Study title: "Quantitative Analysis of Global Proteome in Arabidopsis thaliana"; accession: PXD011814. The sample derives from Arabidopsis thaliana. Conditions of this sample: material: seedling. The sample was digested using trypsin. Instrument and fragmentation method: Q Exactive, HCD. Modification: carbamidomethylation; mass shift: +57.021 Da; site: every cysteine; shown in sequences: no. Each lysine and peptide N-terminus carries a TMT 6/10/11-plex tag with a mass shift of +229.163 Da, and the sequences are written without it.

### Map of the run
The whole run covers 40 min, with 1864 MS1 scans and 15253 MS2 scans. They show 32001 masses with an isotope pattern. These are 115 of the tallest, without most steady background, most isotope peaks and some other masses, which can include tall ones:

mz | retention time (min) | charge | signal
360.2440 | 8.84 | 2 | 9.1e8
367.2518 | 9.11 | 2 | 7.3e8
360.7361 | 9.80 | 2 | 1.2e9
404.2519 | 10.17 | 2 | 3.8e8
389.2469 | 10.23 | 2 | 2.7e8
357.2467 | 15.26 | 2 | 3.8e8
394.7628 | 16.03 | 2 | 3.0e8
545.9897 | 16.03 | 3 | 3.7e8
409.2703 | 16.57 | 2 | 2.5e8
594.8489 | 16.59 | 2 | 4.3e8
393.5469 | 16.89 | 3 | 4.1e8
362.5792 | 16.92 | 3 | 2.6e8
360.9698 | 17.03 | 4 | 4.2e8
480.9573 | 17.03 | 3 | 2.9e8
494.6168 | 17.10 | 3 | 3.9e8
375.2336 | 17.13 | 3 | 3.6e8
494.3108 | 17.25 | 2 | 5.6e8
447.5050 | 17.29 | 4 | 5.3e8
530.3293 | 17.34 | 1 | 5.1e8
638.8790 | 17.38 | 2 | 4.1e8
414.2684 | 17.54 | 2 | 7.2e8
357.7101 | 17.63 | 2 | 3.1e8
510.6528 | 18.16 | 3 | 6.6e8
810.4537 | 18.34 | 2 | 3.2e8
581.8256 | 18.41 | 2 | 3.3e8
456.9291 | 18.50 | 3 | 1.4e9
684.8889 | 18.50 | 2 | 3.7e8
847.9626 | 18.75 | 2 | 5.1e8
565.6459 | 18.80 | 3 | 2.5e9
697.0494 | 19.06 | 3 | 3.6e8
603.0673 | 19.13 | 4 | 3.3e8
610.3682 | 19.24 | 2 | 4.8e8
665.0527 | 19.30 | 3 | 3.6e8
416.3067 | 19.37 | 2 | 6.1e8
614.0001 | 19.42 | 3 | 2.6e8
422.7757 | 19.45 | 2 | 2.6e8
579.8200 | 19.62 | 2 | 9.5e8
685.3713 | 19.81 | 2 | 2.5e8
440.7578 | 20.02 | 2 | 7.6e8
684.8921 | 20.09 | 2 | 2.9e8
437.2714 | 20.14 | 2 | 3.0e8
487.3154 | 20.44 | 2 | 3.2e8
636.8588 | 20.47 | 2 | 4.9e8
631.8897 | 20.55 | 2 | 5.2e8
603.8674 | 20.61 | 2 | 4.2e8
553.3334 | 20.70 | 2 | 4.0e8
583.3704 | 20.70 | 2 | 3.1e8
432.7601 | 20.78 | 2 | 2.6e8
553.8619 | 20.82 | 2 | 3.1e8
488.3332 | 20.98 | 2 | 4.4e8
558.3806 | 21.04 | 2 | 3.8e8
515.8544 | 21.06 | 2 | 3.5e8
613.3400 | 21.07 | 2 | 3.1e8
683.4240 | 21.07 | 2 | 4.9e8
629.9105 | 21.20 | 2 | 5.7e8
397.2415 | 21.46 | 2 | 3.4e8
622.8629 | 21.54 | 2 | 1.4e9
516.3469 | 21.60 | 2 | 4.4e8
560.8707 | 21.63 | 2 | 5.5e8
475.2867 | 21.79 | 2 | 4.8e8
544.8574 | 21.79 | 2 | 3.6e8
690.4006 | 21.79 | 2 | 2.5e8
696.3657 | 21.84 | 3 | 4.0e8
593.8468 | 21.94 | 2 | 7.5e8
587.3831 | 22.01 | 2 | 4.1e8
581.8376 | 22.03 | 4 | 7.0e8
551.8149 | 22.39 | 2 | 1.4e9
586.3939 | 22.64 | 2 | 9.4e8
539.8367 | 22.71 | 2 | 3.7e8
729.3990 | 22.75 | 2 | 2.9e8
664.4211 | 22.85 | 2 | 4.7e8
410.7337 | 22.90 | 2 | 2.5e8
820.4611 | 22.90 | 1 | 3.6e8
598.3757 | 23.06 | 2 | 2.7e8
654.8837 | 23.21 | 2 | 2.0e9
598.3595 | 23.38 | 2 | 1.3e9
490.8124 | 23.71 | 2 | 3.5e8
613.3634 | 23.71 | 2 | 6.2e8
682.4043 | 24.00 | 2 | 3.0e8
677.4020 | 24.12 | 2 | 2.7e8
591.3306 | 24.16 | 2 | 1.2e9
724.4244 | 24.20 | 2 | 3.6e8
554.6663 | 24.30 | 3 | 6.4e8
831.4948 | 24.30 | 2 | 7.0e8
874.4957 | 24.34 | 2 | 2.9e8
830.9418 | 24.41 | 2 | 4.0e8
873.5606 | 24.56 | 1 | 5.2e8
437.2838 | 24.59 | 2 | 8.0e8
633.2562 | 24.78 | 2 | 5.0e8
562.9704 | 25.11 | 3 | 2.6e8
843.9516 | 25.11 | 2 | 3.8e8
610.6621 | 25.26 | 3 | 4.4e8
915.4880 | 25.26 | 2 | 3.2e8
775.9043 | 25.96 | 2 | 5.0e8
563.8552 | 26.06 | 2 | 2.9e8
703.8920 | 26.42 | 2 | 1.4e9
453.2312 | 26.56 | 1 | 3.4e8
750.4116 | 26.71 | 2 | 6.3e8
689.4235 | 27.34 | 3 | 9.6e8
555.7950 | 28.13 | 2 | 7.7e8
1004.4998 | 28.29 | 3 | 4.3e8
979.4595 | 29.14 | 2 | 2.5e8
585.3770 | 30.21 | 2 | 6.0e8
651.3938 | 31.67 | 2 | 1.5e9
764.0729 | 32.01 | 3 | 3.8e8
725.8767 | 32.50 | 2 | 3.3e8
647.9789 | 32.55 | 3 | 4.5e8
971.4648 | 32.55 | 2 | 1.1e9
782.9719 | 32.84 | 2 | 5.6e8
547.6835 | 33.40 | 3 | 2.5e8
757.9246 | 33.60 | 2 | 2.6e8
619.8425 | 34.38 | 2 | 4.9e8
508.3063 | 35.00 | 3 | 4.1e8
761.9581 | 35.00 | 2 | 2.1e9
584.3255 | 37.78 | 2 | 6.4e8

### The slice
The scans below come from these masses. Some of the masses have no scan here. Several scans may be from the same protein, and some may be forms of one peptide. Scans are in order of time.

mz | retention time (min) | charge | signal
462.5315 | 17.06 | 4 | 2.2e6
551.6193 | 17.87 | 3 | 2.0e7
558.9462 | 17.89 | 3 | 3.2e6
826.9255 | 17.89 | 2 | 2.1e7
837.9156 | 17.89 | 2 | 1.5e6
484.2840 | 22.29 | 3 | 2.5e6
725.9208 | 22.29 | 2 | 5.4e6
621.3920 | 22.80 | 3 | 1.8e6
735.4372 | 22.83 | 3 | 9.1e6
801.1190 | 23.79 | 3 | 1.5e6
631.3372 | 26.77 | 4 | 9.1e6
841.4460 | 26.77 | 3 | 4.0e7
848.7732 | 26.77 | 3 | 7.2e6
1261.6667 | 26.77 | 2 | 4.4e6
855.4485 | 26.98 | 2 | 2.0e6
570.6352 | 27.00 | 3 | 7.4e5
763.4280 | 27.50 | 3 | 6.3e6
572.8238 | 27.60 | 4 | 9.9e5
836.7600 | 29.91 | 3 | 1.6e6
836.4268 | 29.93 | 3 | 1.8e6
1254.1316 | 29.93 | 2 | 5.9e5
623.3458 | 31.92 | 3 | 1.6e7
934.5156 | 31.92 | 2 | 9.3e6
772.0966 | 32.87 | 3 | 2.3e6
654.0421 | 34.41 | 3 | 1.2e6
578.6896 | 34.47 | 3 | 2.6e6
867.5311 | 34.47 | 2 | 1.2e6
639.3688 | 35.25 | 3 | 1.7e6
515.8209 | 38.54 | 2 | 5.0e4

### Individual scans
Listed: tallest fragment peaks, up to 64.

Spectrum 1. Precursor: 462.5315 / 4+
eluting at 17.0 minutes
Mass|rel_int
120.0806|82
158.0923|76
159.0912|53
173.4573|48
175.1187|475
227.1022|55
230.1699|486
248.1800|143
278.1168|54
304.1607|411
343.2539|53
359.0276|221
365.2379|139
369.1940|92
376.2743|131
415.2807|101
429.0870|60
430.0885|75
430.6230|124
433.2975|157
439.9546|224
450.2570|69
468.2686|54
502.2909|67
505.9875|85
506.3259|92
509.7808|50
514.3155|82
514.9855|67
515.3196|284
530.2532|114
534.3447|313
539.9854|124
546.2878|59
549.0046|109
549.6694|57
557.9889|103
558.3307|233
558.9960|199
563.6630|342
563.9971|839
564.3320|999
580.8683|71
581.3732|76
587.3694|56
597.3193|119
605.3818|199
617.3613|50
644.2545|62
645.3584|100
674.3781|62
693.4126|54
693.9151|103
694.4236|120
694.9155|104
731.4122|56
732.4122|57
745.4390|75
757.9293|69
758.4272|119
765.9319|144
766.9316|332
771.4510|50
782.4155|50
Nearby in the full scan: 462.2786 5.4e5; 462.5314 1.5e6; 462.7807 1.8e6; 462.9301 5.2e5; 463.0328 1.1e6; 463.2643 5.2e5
Leading candidate: LKEMKPEER (prob. 40%)
Peak annotations: 158.0923 y1-NH3; 175.1187 y1; 230.1699 whole tag; 304.1607 y2; 343.2539 b1; 415.2807 b3(2+); 439.9546 b5(3+); 502.2909 y8(3+); 509.7808 y6(2+); 515.3196 b7(3+); 530.2532 y4; 558.3307 b8(3+)

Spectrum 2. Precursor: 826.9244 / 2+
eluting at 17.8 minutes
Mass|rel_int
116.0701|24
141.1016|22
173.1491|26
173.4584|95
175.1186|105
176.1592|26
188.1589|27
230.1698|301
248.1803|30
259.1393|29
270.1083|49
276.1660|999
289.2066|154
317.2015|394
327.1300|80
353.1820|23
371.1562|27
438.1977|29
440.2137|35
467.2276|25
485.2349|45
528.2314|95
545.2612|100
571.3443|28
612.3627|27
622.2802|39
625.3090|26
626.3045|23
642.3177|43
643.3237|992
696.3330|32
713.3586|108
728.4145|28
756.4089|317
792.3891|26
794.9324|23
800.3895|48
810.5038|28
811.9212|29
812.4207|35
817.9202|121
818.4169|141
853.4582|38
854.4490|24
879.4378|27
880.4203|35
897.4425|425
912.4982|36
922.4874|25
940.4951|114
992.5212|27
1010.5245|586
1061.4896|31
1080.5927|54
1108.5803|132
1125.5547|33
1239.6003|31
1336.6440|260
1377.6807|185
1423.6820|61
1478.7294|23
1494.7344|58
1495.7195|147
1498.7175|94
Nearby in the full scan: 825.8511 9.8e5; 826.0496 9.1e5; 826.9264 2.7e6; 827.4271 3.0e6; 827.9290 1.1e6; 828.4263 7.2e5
Leading candidate: SPNDLPSPAPGDTR (prob. 99%)
Peak annotations: 175.1186 y1; 230.1698 whole tag; 259.1393 y2-NH3; 270.1083 int. PGD; 276.1660 y2; 289.2066 a1; 317.2015 b1; 327.1300 int. PND; 353.1820 int. PSPA; 371.1562 int. PGDT; 438.1977 int. PAPGD; 440.2137 y9-H2O(2+); 545.2612 y5; 625.3090 b4-H2O; 626.3045 b4-NH3; 643.3237 b4; 696.3330 y7-NH3; 713.3586 y7; 728.4145 a5; 756.4089 b5; 800.3895 y8; 817.9202 p-H2O(2+); 818.4169 p-NH3(2+); 853.4582 b6; 879.4378 y9-H2O; 880.4203 y9-NH3; 897.4425 y9; 912.4982 a7; 922.4874 b7-H2O; 940.4951 b7; 992.5212 y10-H2O; 1010.5245 y10; 1080.5927 a9; 1108.5803 b9; 1125.5547 y11; 1239.6003 y12; 1336.6440 y13; 1377.6807 b12; 1478.7294 b13

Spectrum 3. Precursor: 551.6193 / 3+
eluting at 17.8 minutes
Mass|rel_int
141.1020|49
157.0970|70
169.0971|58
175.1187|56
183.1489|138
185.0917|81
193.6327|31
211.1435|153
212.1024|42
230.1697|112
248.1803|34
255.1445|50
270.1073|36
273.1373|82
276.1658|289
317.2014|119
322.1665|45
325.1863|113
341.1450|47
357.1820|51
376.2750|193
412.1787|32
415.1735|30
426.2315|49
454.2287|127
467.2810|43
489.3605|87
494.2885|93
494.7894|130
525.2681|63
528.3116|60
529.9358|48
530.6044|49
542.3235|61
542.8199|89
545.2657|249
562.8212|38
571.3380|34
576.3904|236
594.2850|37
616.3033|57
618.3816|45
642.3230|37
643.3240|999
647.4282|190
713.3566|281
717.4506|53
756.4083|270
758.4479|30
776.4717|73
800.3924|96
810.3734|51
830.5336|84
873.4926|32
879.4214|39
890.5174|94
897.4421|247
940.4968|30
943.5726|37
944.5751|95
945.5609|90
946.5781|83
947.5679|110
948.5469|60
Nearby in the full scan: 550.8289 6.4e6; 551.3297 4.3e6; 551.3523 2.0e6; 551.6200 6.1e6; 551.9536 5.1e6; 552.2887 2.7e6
Same neutral mass as scan 2, at another charge and at about the same time. Shared peaks include scan 2's b5, b7, y1, y2, y5, y7, y8 and y9.
Leading candidate: SPNDLPSPAPGDTR (prob. 99%)
Peak annotations: 141.1020 int. PA-CO; 157.0970 int. PS-CO; 169.0971 int. PA; 175.1187 y1; 183.1489 int. LP-CO; 185.0917 int. PS; 211.1435 int. LP; 212.1024 int. PN; 230.1697 whole tag; 270.1073 int. PGD; 273.1373 y5(2+); 276.1658 y2; 317.2014 b1; 341.1450 int. APGD; 357.1820 y7(2+); 545.2657 y5; 616.3033 y6; 643.3240 b4; 713.3566 y7; 756.4083 b5; 800.3924 y8; 897.4421 y9; 940.4968 b7

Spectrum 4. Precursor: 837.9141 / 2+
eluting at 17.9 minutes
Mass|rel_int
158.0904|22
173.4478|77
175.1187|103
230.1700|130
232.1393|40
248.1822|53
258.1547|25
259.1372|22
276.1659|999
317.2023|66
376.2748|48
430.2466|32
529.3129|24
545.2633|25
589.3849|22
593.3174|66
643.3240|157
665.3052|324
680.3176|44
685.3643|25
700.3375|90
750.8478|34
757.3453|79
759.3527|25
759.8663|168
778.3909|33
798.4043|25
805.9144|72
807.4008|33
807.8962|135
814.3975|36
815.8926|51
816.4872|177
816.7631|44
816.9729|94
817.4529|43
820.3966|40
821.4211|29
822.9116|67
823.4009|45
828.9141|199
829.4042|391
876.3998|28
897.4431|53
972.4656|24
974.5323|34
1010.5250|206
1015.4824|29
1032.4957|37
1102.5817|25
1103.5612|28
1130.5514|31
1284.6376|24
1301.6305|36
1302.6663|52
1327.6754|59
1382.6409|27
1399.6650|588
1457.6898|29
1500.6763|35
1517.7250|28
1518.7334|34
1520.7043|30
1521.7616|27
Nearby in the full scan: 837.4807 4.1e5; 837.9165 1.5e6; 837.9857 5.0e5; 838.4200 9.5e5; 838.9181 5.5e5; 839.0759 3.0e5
Relative to scan 3, the neutral mass is about 21.98 Da heavier. Shared peaks include scan 3's b1, y1, y2, y5 and y9. Shifted by that mass: that scan's b4 to 665.3052, b5 to 778.3909.
Leading candidate: SPNDLPSPAPGDTR and a sodium ion in place of a proton (+21.982 Da), position not fixed by the fragments (prob. 90%)
Peak annotations: 158.0904 y1-NH3; 175.1187 y1; 230.1700 whole tag; 258.1547 y2-H2O; 259.1372 y2-NH3; 276.1659 y2; 317.2023 b1; 545.2633 y5; 665.3052 b4; 778.3909 b5; 828.9141 p-H2O(2+); 829.4042 p-NH3(2+); 897.4431 y9; 1010.5250 y10; 1284.6376 b11; 1382.6409 b12-NH3; 1399.6650 b12

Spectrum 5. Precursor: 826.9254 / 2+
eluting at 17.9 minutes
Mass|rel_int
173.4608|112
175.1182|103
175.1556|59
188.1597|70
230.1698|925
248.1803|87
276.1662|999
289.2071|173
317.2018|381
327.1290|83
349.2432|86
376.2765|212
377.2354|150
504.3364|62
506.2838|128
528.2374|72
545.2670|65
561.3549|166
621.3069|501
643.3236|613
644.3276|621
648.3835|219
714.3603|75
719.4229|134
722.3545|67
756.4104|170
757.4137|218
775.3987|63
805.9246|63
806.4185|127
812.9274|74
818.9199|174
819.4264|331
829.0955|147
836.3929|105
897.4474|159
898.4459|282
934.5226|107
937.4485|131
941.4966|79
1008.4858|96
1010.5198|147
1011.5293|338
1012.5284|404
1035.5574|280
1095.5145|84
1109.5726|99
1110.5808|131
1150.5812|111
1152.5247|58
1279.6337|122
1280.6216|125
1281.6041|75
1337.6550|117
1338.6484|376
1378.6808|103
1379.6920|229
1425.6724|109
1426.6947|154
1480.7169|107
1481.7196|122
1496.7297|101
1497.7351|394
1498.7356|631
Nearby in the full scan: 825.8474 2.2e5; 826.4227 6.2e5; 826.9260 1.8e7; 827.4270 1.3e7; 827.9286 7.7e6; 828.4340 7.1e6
Same neutral mass as scan 3, at another charge and at about the same time. The peaks in common include that scan's b1, b4, b5, y1, y2, y5 and y9.
Leading candidate: SPNDLPSPAPGDTR (prob. 90%)
Peak annotations: 175.1182 y1; 230.1698 whole tag; 276.1662 y2; 289.2071 a1; 317.2018 b1; 327.1290 int. PND; 528.2374 y5-NH3; 545.2670 y5; 643.3236 b4; 756.4104 b5; 897.4474 y9; 1010.5198 y10

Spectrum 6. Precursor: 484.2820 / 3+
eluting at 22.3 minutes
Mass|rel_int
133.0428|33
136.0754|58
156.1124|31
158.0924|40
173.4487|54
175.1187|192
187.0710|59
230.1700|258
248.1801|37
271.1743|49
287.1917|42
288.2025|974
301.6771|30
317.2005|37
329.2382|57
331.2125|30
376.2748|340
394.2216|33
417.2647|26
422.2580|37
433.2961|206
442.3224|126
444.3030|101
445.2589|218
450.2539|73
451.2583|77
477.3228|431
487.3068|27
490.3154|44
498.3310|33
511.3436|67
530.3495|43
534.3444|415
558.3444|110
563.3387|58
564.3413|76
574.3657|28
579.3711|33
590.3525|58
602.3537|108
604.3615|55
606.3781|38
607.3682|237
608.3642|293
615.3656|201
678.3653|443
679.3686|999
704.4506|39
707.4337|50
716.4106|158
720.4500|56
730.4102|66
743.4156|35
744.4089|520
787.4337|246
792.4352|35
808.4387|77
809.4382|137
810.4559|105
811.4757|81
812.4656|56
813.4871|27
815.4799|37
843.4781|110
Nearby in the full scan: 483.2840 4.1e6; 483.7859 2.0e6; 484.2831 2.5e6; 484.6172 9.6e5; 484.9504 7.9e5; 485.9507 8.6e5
Leading candidate: SQLGEVMTK (prob. 99%)
Peak annotations: 230.1700 whole tag; 317.2005 b1; 376.2748 y1; 417.2647 a2; 445.2589 b2; 477.3228 y2; 530.3495 a3; 558.3444 b3; 590.3525 y3-H2O; 608.3642 y3; 615.3656 b4; 707.4337 y4; 716.4106 a5; 744.4089 b5; 815.4799 a6; 843.4781 b6

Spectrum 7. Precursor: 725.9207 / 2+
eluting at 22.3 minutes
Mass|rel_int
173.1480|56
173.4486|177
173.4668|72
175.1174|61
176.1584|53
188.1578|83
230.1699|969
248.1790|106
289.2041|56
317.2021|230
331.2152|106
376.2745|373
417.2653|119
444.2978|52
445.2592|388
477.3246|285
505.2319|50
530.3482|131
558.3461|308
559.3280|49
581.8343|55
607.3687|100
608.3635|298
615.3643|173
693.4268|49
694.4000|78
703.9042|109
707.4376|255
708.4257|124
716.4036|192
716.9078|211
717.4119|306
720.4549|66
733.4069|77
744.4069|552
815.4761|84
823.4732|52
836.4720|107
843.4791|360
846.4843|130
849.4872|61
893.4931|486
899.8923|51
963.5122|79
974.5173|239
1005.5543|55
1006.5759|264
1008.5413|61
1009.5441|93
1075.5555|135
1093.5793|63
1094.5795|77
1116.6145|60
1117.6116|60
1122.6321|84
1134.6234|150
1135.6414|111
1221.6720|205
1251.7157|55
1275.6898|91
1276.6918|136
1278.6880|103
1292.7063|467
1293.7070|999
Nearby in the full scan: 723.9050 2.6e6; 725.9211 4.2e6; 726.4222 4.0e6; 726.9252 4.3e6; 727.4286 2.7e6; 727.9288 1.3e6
The same neutral mass as scan 6, at another charge and at about the same time. The peaks in common include scan 6's b3, b4, b5, b6, y1, y2, y3 and y4.
Leading candidate: SQLGEVMTK (prob. 99%)
Peak annotations: 230.1699 whole tag; 289.2041 a1; 317.2021 b1; 376.2745 y1; 417.2653 a2; 445.2592 b2; 477.3246 y2; 530.3482 a3; 558.3461 b3; 608.3635 y3; 615.3643 b4; 707.4376 y4; 716.9078 p-H2O(2+); 717.4119 p-NH3(2+); 744.4069 b5; 815.4761 a6; 836.4720 y5; 843.4791 b6; 893.4931 y6; 974.5173 b7; 1006.5759 y7; 1075.5555 b8; 1116.6145 y8-H2O; 1117.6116 y8-NH3; 1134.6234 y8

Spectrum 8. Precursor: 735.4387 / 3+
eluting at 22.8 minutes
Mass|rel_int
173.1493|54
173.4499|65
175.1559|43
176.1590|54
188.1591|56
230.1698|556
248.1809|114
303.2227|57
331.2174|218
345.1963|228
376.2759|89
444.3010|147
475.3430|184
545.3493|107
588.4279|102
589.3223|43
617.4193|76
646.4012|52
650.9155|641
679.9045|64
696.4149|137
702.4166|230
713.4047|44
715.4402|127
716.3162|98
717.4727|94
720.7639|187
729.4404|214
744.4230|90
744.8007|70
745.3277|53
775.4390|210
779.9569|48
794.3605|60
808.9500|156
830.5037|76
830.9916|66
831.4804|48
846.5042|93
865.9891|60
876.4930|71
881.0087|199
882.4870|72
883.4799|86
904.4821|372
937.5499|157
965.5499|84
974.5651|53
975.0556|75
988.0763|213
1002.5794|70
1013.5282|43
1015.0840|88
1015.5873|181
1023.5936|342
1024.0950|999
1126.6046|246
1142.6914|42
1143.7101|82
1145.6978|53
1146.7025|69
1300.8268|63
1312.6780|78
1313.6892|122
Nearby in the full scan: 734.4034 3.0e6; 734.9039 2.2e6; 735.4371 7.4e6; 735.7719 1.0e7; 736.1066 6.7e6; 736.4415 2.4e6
Leading candidate: TITTEEPKEEIKV (prob. 99%)
Peak annotations: 230.1698 whole tag; 303.2227 a1; 331.2174 b1; 444.3010 b2; 475.3430 y2; 545.3493 b3; 588.4279 y3; 646.4012 b4; 650.9155 y7(2+); 679.9045 b8(2+); 713.4047 int. EEPK; 715.4402 y8(2+); 717.4727 y4; 729.4404 p-H2O(3+); 744.4230 b9(2+); 775.4390 b5; 779.9569 y9(2+); 808.9500 b10(2+); 846.5042 y5; 876.4930 a6; 881.0087 y11(2+); 904.4821 b6; 937.5499 y12(2+); 1300.8268 y7

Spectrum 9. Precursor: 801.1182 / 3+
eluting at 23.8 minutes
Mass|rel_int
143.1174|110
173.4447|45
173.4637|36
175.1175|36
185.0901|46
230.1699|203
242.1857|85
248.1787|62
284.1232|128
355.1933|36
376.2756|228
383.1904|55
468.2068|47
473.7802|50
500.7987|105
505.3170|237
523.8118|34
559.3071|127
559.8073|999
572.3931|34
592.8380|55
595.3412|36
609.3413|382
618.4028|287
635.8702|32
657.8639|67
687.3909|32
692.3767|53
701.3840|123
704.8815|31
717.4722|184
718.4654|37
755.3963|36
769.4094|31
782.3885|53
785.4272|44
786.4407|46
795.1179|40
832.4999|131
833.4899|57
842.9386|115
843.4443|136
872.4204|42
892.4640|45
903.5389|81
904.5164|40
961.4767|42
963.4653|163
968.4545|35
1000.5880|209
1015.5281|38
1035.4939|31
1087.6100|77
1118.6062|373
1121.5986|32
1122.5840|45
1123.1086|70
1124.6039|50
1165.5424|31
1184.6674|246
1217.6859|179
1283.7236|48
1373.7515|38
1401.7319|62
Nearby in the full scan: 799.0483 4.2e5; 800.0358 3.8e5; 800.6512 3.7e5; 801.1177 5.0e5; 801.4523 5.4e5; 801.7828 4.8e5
Leading candidate: KETEGDVPSPADVIEK (prob. 99%)
Peak annotations: 185.0901 int. PS; 230.1699 whole tag; 284.1232 int. PAD; 376.2756 y1; 383.1904 int. PADV; 468.2068 int. PSPAD; 473.7802 b4(2+); 500.7987 y7(2+); 505.3170 y2; 559.8073 b6(2+); 592.8380 y9(2+); 609.3413 b7(2+); 618.4028 y3; 657.8639 b8(2+); 692.3767 b9-H2O(2+); 701.3840 b9(2+); 717.4722 y4; 785.4272 b11(2+); 795.1179 p-H2O(3+); 832.4999 y5; 842.9386 b12(2+); 843.4443 y14(2+); 892.4640 b13(2+); 903.5389 y6; 1000.5880 y7; 1087.6100 y8; 1118.6062 b6; 1184.6674 y9; 1217.6859 b7; 1283.7236 y10

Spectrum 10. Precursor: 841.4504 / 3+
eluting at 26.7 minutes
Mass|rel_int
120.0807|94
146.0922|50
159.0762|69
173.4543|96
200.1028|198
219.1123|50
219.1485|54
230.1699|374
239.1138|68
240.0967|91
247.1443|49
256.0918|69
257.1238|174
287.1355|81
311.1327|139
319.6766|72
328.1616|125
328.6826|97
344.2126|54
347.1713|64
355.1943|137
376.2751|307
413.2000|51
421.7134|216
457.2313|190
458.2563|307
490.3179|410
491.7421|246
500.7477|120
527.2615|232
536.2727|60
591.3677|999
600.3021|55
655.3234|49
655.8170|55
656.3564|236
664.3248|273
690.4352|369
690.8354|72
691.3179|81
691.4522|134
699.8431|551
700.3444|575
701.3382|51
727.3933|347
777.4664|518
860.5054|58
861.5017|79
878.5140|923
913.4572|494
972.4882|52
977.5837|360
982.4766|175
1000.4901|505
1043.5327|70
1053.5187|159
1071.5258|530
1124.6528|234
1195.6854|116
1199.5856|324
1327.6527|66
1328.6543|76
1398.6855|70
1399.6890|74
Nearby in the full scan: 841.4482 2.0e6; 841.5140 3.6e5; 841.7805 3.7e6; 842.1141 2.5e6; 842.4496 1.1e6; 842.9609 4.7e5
Leading candidate: NNPTADASAQQAFVTSVTNK (prob. 90%)
Peak annotations: 120.0807 immonium F; 159.0762 int. AS; 200.1028 int. AQ; 219.1123 int. AF; 219.1485 int. FV-CO; 230.1699 whole tag; 247.1443 int. FV; 257.1238 int. QQ; 287.1355 int. SAQ; 328.1616 int. AQQ; 344.2126 b1; 347.1713 int. QAF; 376.2751 y1; 458.2563 b2; 490.3179 y2; 591.3677 y3; 656.3564 b4; 690.4352 y4; 727.3933 b5; 777.4664 y5; 860.5054 y6-H2O; 878.5140 y6; 913.4572 b7; 972.4882 a8; 977.5837 y7; 982.4766 b8-H2O; 1000.4901 b8; 1043.5327 a9; 1053.5187 b9-H2O; 1071.5258 b9; 1124.6528 y8; 1195.6854 y9; 1199.5856 b10; 1327.6527 b11; 1328.6543 b11 iso1; 1398.6855 b12; 1399.6890 b12 iso1

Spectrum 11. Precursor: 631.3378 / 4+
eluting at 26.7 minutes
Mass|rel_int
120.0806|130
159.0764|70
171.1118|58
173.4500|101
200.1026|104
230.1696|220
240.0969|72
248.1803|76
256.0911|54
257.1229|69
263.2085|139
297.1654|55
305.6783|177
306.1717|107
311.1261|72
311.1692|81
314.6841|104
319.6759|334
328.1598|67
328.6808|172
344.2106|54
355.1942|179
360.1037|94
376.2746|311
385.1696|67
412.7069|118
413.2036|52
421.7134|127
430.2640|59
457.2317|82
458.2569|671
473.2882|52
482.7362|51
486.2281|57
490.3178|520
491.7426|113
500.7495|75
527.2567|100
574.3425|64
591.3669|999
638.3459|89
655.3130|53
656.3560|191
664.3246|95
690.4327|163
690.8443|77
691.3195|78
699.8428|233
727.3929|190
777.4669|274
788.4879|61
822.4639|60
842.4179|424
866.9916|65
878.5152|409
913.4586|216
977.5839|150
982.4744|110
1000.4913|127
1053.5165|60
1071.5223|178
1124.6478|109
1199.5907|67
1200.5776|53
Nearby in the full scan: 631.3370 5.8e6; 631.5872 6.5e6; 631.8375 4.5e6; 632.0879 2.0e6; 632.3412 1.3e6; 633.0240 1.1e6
The same neutral mass as scan 10, at another charge and at about the same time. Shared peaks include scan 10's y1, y2, y3, y4, y5, y6, y7 and y8.
Leading candidate: NNPTADASAQQAFVTSVTNK (prob. 99%)
Peak annotations: 120.0806 immonium F; 159.0764 int. AS; 200.1026 int. AQ; 230.1696 whole tag; 257.1229 int. QQ; 328.1598 int. AQQ; 344.2106 b1; 376.2746 y1; 385.1696 int. PTAD; 430.2640 a2; 458.2569 b2; 473.2882 y2-NH3; 490.3178 y2; 574.3425 y3-NH3; 591.3669 y3; 638.3459 b4-H2O; 656.3560 b4; 690.4327 y4; 727.3929 b5; 777.4669 y5; 842.4179 b6; 878.5152 y6; 913.4586 b7; 977.5839 y7; 982.4744 b8-H2O; 1000.4913 b8; 1053.5165 b9-H2O; 1071.5223 b9; 1124.6478 y8; 1199.5907 b10

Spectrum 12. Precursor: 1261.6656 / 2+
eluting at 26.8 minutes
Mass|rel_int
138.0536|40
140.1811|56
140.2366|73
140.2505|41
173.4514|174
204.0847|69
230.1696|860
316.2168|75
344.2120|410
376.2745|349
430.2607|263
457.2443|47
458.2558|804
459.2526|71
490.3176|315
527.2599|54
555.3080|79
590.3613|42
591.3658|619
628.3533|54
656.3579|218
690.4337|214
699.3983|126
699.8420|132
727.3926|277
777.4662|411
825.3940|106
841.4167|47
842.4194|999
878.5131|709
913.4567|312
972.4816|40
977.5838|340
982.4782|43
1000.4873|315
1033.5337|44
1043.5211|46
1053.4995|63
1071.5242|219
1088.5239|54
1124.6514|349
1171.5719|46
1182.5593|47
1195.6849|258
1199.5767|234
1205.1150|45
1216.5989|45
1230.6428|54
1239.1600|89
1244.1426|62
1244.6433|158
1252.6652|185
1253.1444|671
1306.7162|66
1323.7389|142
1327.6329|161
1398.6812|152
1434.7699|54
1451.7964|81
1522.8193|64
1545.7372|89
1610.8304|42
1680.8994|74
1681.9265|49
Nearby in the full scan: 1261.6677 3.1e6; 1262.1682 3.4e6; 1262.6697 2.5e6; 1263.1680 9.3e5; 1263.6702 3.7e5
The same neutral mass as scan 11, at another charge and at about the same time. Recurring here: scan 11's y1, y2, y3, y4, y5, y6, y7 and y8.
Leading candidate: NNPTADASAQQAFVTSVTNK (prob. 99%)
Peak annotations: 230.1696 whole tag; 316.2168 a1; 344.2120 b1; 376.2745 y1; 430.2607 a2; 458.2558 b2; 490.3176 y2; 555.3080 b3; 591.3658 y3; 656.3579 b4; 690.4337 y4; 699.3983 a5; 727.3926 b5; 777.4662 y5; 825.3940 b6-NH3; 842.4194 b6; 878.5131 y6; 913.4567 b7; 977.5838 y7; 982.4782 b8-H2O; 1000.4873 b8; 1071.5242 b9; 1124.6514 y8; 1182.5593 b10-NH3; 1195.6849 y9; 1199.5767 b10; 1252.6652 p-H2O(2+); 1253.1444 p-NH3(2+); 1306.7162 y10-NH3; 1323.7389 y10; 1327.6329 b11; 1398.6812 b12; 1434.7699 y11-NH3; 1451.7964 y11; 1545.7372 b13; 1680.8994 y14

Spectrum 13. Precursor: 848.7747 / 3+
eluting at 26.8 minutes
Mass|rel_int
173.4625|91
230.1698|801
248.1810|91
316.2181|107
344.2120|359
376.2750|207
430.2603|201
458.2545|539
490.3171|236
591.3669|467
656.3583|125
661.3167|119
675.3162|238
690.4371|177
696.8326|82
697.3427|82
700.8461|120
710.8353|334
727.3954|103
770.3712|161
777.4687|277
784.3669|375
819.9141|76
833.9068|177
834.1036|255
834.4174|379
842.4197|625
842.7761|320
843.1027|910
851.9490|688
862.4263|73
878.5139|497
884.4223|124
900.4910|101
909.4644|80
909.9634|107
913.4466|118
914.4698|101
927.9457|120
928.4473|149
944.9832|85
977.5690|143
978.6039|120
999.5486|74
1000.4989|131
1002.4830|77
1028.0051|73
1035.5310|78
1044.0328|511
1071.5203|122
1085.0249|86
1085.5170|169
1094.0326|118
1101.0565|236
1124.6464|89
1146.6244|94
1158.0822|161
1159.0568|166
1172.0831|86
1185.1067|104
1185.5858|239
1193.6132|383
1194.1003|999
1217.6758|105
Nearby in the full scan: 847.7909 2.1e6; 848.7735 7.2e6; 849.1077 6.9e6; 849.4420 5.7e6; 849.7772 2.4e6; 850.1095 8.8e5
Leading candidate: unassigned

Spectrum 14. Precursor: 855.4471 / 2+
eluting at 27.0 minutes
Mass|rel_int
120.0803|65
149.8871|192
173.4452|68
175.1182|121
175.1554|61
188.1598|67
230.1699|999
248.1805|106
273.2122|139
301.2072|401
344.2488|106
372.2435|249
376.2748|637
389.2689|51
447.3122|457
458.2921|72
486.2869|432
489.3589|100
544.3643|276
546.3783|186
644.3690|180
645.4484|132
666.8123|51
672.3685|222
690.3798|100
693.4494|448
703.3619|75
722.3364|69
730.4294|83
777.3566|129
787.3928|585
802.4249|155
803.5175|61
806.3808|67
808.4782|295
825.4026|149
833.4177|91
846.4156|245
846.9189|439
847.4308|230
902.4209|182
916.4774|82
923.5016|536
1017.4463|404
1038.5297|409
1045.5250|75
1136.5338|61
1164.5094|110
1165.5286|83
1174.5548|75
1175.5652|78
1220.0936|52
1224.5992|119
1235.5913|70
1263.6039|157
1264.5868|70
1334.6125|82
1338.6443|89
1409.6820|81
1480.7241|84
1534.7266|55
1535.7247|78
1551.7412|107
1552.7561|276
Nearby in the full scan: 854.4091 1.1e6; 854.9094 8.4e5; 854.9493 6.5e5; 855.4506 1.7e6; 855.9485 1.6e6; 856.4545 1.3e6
Leading candidate: AANWN(+0.98)DDFVAK (prob. 99%)
Peak annotations: 120.0803 immonium F; 230.1699 whole tag; 273.2122 a1; 301.2072 b1; 344.2488 a2; 372.2435 b2; 376.2748 y1; 447.3122 y2; 458.2921 a3; 486.2869 b3; 546.3783 y3; 644.3690 a4; 672.3685 b4; 693.4494 y4; 787.3928 b5; 808.4782 y5; 902.4209 b6; 923.5016 y6; 1017.4463 b7; 1038.5297 y7; 1164.5094 b8; 1224.5992 y8; 1334.6125 b10; 1338.6443 y9; 1409.6820 y10

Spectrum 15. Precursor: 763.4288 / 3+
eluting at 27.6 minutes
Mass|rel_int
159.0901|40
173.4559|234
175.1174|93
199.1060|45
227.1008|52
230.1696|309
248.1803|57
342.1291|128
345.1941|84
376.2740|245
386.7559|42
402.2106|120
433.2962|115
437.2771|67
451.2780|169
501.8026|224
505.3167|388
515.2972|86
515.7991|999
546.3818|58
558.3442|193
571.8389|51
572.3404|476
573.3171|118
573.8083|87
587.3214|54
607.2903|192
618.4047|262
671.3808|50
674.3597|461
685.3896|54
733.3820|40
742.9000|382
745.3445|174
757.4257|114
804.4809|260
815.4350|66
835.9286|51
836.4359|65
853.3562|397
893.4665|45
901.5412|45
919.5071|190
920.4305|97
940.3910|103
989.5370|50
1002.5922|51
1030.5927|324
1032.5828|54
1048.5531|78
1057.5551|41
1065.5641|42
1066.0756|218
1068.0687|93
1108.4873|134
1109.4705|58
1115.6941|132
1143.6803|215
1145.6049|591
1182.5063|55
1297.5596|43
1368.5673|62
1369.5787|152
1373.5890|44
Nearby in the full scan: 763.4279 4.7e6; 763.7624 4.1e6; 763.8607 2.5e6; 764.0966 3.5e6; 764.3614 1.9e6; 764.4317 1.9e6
Leading candidate: KGQEEIPEDWLEK (prob. 99%)
Peak annotations: 159.0901 immonium W; 199.1060 int. PE-CO; 227.1008 int. PE; 230.1696 whole tag; 342.1291 int. PED; 376.2740 y1; 386.7559 b3(2+); 451.2780 b4(2+); 505.3167 y2; 515.7991 b5(2+); 572.3404 b6(2+); 618.4047 y3; 685.3896 b8(2+); 742.9000 b9(2+); 757.4257 p-H2O(3+); 804.4809 y4; 835.9286 b10(2+); 836.4359 b10(2+) iso1; 901.5412 b4; 919.5071 y5; 1002.5922 a5; 1030.5927 b5; 1048.5531 y6; 1143.6803 b6; 1145.6049 y7

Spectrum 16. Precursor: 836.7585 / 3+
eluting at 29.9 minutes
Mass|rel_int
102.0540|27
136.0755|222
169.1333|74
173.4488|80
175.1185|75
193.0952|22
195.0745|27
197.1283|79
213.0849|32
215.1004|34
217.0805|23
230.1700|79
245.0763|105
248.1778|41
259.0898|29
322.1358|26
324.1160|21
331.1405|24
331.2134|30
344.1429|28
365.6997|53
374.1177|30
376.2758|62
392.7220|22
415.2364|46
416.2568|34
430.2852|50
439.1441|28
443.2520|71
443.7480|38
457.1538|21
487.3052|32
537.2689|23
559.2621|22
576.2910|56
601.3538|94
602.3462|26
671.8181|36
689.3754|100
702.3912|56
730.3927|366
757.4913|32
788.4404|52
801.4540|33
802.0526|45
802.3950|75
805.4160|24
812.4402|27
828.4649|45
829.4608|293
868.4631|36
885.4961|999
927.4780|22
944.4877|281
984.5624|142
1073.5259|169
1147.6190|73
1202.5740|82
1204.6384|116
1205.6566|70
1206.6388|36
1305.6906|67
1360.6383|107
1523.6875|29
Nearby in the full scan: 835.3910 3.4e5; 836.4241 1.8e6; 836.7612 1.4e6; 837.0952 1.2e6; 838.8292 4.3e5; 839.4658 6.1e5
Leading candidate: TVGNEVDEETGYVPVICGIAR at M+1 (prob. 99%)
Peak annotations: 102.0540 immonium E; 136.0755 immonium Y; 169.1333 int. VP-CO; 175.1185 y1; 197.1283 int. VP; 215.1004 int. VD; 217.0805 int. DE-CO; 230.1700 whole tag; 245.0763 int. DE; 259.0898 int. EE; 322.1358 int. TGY; 331.1405 int. ICG; 331.2134 b1; 344.1429 int. EVD; 374.1177 int. DEE; 416.2568 y4; 430.2852 b2; 443.2520 y8(2+); 487.3052 b3; 559.2621 y5-NH3; 576.2910 y5; 601.3538 b4; 689.3754 y6; 702.3912 a5; 730.3927 b5; 788.4404 y7; 812.4402 b6-NH3; 829.4608 b6; 868.4631 y8-NH3; 885.4961 y8; 944.4877 b7; 984.5624 y9; 1073.5259 b8; 1147.6190 y10; 1202.5740 b9; 1204.6384 y11; 1305.6906 y12; 1360.6383 b11; 1523.6875 b12

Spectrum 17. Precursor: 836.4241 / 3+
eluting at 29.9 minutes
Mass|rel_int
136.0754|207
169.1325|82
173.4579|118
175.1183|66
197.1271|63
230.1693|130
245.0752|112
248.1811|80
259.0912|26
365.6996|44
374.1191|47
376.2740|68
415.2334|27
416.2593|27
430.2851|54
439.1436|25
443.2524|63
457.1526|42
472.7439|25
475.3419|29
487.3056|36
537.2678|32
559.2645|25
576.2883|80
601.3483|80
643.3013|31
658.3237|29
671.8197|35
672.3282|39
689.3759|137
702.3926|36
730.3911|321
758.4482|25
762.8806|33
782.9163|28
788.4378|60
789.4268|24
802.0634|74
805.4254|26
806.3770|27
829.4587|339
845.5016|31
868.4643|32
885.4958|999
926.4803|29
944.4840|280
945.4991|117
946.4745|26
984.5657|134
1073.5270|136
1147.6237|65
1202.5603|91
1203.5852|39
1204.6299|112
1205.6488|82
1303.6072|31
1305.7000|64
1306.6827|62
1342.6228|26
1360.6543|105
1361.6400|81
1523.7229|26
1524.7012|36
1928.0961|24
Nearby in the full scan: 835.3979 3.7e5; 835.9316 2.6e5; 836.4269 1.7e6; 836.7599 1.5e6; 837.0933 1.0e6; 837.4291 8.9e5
Leading candidate: TVGNEVDEETGYVPVICGIAR (prob. 99%)
Peak annotations: 136.0754 immonium Y; 169.1325 int. VP-CO; 175.1183 y1; 197.1271 int. VP; 230.1693 whole tag; 245.0752 int. DE; 259.0912 int. EE; 374.1191 int. DEE; 416.2593 y4; 430.2851 b2; 443.2524 y8(2+); 487.3056 b3; 559.2645 y5-NH3; 576.2883 y5; 601.3483 b4; 689.3759 y6; 702.3926 a5; 730.3911 b5; 788.4378 y7; 829.4587 b6; 868.4643 y8-NH3; 885.4958 y8; 926.4803 b7-H2O; 944.4840 b7; 984.5657 y9; 1073.5270 b8; 1147.6237 y10; 1202.5603 b9; 1204.6299 y11; 1303.6072 b10; 1305.7000 y12; 1342.6228 b11-H2O; 1360.6543 b11; 1523.7229 b12

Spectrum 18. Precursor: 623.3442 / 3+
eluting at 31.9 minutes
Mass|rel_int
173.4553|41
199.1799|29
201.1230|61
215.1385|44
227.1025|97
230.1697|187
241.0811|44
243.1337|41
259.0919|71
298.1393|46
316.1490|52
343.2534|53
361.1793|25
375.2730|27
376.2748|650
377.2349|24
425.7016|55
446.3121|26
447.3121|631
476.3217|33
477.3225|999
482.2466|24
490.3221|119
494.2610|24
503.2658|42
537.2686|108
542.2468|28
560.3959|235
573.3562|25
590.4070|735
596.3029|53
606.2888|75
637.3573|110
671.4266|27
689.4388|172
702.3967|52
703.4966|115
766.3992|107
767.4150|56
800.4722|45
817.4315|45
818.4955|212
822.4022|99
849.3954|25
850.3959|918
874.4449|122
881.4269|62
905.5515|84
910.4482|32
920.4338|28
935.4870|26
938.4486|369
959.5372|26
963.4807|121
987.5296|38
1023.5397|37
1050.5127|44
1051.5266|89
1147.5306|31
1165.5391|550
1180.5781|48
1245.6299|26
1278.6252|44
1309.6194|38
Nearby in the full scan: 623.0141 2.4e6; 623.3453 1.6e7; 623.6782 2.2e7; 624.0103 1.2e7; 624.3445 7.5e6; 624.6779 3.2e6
Leading candidate: FCSPELSDIITK (prob. 99%)
Peak annotations: 201.1230 int. LS; 215.1385 int. IT; 227.1025 int. PE; 230.1697 whole tag; 243.1337 int. EL; 298.1393 int. LSD-H2O; 316.1490 int. LSD; 376.2748 y1; 377.2349 b1; 477.3225 y2; 537.2686 b2; 542.2468 int. PELSD; 590.4070 y3; 596.3029 a3; 606.2888 b3-H2O; 703.4966 y4; 822.4022 a5; 850.3959 b5; 905.5515 y6; 935.4870 a6; 963.4807 b6; 1050.5127 b7; 1147.5306 b8-H2O; 1165.5391 b8; 1278.6252 b9

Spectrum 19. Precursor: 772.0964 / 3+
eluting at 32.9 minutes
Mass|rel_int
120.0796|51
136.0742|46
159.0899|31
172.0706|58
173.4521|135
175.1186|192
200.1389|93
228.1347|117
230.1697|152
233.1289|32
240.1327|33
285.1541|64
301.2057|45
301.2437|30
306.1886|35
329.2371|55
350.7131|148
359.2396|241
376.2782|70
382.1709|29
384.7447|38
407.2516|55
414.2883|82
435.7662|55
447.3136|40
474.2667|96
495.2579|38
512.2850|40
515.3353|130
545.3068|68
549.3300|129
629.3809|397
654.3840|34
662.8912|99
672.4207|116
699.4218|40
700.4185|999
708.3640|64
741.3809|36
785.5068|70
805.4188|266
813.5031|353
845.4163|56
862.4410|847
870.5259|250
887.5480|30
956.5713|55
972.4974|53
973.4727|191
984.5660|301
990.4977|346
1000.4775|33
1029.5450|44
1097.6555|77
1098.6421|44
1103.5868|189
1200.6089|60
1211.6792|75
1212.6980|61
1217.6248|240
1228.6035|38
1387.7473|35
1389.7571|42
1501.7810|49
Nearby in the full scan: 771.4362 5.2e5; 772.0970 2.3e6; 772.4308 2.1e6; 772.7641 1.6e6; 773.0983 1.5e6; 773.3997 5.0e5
Leading candidate: ALTNAIGNLNLQGPYADALR (prob. 99%)
Peak annotations: 136.0742 immonium Y; 172.0706 int. GN; 175.1186 y1; 200.1389 int. NL-CO; 228.1347 int. NL; 230.1697 whole tag; 285.1541 int. IGN; 301.2057 b1; 359.2396 y3; 414.2883 b2; 474.2667 y4; 515.3353 b3; 545.3068 y5; 629.3809 b4; 672.4207 a5; 700.4185 b5; 708.3640 y6; 785.5068 a6; 805.4188 y7; 813.5031 b6; 845.4163 y8-NH3; 862.4410 y8; 870.5259 b7; 956.5713 a8; 972.4974 y9-H2O; 973.4727 y9-NH3; 984.5660 b8; 990.4977 y9; 1097.6555 b9; 1103.5868 y10; 1200.6089 y11-NH3; 1217.6248 y11; 1501.7810 y14

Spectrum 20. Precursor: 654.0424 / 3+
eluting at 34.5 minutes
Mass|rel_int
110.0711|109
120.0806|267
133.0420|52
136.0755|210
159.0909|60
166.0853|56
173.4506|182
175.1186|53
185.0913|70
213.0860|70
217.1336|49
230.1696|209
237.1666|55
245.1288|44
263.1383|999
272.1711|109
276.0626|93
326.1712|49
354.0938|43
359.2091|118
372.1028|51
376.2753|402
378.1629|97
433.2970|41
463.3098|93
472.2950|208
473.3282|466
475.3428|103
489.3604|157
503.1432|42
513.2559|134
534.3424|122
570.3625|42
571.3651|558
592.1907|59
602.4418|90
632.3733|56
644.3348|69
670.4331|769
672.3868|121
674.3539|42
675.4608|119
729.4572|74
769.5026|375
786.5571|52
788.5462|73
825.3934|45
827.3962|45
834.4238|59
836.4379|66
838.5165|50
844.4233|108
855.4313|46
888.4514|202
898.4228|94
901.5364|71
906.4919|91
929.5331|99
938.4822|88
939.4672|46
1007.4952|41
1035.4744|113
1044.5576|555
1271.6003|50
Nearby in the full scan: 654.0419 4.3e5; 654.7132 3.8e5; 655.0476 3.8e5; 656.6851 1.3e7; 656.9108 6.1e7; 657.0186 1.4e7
Leading candidate: ESDLVDHFISLVK (prob. 99%)
Peak annotations: 110.0711 immonium H; 120.0806 immonium F; 230.1696 whole tag; 359.2091 b1; 376.2753 y1; 475.3428 y2; 513.2559 b7(2+); 674.3539 b4; 675.4608 y4; 788.5462 y5; 888.4514 b6; 1007.4952 b7-H2O

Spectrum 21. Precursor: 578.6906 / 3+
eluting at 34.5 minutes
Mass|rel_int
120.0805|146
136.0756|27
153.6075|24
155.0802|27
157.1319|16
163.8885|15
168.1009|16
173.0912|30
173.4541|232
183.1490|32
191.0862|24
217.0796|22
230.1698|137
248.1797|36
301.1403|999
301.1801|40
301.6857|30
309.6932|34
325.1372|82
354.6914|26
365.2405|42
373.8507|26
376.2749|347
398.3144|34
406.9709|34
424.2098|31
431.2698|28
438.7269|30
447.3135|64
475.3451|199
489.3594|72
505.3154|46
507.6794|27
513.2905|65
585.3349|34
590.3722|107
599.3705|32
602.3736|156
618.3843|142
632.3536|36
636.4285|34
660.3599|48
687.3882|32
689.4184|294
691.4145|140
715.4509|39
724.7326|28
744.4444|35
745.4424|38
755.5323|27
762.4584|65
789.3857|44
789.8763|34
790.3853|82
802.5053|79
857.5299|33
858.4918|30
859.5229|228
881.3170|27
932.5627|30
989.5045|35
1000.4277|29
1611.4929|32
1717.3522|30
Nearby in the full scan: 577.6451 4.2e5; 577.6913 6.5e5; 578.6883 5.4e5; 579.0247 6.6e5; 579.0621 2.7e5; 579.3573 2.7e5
Leading candidate: FLQAIGLATDVK (prob. 99%)
Peak annotations: 120.0805 immonium F; 230.1698 whole tag; 376.2749 y1; 475.3451 y2; 590.3722 y3; 618.3843 b3; 689.4184 b4; 691.4145 y4; 744.4444 y5-H2O; 762.4584 y5; 802.5053 b5; 857.5299 y6-H2O; 859.5229 b6; 932.5627 y7

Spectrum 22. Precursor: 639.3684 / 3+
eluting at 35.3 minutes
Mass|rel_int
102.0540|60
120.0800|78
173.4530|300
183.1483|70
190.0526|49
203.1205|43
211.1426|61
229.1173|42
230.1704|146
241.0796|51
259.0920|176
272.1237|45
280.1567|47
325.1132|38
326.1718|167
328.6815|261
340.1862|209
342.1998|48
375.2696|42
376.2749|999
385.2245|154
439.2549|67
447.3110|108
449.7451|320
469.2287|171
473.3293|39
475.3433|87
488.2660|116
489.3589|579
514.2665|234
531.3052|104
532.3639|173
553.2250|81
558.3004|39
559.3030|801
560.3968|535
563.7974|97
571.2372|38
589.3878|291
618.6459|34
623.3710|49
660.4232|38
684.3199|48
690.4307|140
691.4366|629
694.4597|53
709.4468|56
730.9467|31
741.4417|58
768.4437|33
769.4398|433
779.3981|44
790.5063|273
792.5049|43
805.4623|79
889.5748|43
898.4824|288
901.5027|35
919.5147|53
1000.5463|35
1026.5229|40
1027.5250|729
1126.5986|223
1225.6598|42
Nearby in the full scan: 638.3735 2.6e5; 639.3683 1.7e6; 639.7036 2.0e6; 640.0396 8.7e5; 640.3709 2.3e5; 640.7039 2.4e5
Leading candidate: SGNAPLEEVVMALK (prob. 99%)
Peak annotations: 102.0540 immonium E; 183.1483 int. PL-CO; 211.1426 int. PL; 229.1173 int. EV; 230.1704 whole tag; 241.0796 int. EE-H2O; 259.0920 int. EE; 340.1862 int. PLE; 376.2749 y1; 469.2287 int. PLEE; 488.2660 b3; 489.3589 y2; 531.3052 a4; 559.3030 b4; 560.3968 y3; 691.4366 y4; 741.4417 a6; 769.4398 b6; 790.5063 y5; 889.5748 y6; 898.4824 b7; 1027.5250 b8; 1126.5986 b9; 1225.6598 b10

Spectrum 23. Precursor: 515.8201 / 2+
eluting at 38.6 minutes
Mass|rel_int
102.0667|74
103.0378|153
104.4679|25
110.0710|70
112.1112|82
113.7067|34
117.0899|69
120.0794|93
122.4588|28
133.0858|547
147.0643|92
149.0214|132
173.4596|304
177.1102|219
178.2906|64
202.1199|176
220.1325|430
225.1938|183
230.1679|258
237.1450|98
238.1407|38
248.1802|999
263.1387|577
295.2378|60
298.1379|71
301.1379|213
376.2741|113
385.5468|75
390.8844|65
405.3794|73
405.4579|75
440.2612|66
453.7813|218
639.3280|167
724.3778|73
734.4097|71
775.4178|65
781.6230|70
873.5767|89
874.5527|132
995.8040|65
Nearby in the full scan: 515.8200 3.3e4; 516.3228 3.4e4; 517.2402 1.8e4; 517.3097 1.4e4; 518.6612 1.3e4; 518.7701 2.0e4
Leading candidate: none found

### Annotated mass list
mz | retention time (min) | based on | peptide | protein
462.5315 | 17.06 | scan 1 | LKEMKPEER (only a guess) | PHS2, if the peptide is right
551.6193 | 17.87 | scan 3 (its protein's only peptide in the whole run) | SPNDLPSPAPGDTR | RRM domain-containing protein (A0A178W0G5) (rests on one peptide)
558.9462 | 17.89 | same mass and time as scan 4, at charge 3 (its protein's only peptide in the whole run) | SPNDLPSPAPGDTR with a sodium ion in place of a proton (+21.982 Da); the site is not settled | RRM domain-containing protein (A0A178W0G5) (rests on one peptide)
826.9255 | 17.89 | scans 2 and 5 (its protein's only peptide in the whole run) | SPNDLPSPAPGDTR | RRM domain-containing protein (A0A178W0G5) (rests on one peptide)
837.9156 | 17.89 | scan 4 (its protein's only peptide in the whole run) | SPNDLPSPAPGDTR with a sodium ion in place of a proton (+21.982 Da) (unlocalised) | RRM domain-containing protein (A0A178W0G5) (rests on one peptide)
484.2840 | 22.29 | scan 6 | SQLGEVMTK | hypothetical protein (A0A7G2EPN7)
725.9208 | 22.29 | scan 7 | SQLGEVMTK | hypothetical protein (A0A7G2EPN7)
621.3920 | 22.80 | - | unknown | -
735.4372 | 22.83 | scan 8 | TITTEEPKEEIKV | Neurofilament protein-like protein (F4J9K9)
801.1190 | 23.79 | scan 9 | KETEGDVPSPADVIEK | Neurofilament protein-like protein (F4J9K9)
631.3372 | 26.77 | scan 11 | NNPTADASAQQAFVTSVTNK | GLL22
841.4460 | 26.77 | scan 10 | NNPTADASAQQAFVTSVTNK | GLL22
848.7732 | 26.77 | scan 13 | unknown | -
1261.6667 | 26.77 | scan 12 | NNPTADASAQQAFVTSVTNK | GLL22
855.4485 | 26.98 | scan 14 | AANWN(+0.98)DDFVAK | GLL22
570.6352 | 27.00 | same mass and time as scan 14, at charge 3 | AANWN(+0.98)DDFVAK | GLL22
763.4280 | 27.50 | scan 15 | KGQEEIPEDWLEK | PHS2
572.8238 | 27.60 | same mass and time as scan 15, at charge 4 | KGQEEIPEDWLEK | PHS2
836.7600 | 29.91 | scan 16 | TVGNEVDEETGYVPVICGIAR at M+1 | MAM3
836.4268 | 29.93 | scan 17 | TVGNEVDEETGYVPVICGIAR | MAM3
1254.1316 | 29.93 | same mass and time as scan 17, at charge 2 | TVGNEVDEETGYVPVICGIAR | MAM3
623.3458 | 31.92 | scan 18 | FCSPELSDIITK | PHS2
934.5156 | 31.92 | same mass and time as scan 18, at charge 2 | FCSPELSDIITK | PHS2
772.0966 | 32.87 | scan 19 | ALTNAIGNLNLQGPYADALR | PHS2
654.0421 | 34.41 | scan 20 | ESDLVDHFISLVK | hypothetical protein (A0A7G2EPN7)
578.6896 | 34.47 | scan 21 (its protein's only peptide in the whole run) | FLQAIGLATDVK | ADS3 (rests on one peptide)
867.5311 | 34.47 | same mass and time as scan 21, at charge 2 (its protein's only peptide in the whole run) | FLQAIGLATDVK | ADS3 (rests on one peptide)
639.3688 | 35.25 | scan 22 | SGNAPLEEVVMALK | MAM3
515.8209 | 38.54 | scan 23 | unknown | -

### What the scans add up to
- Scans 6, 7 and 20: 2 peptides of hypothetical protein (AT9943_LOCUS12050, A0A7G2EPN7). These scans cover residues 220-228 and 442-454 of its 874 residues.
- Scans 8 and 9: 2 peptides of Neurofilament protein-like protein (At3g05900, F4J9K9). These scans cover residues 506-521 and 661-673 of its 673 residues.
- Scans 10, 11, 12 and 14: 2 peptides of GDSL esterase/lipase 22 (GLL22, Q1H583). These scans cover residues 141-151 and 169-188 of its 391 residues.
- Scans 15, 18 and 19: 3 peptides of Alpha-glucan phosphorylase 2, cytosolic (PHS2, Q9SD76). These scans cover residues 97-116, 176-188 and 497-508 of its 841 residues. Scan 1 may belong here too.
- Scans 16, 17 and 22: 2 peptides of Methylthioalkylmalate synthase 3, chloroplastic (MAM3, Q9FN52). These scans cover residues 144-164 and 326-339 of its 503 residues.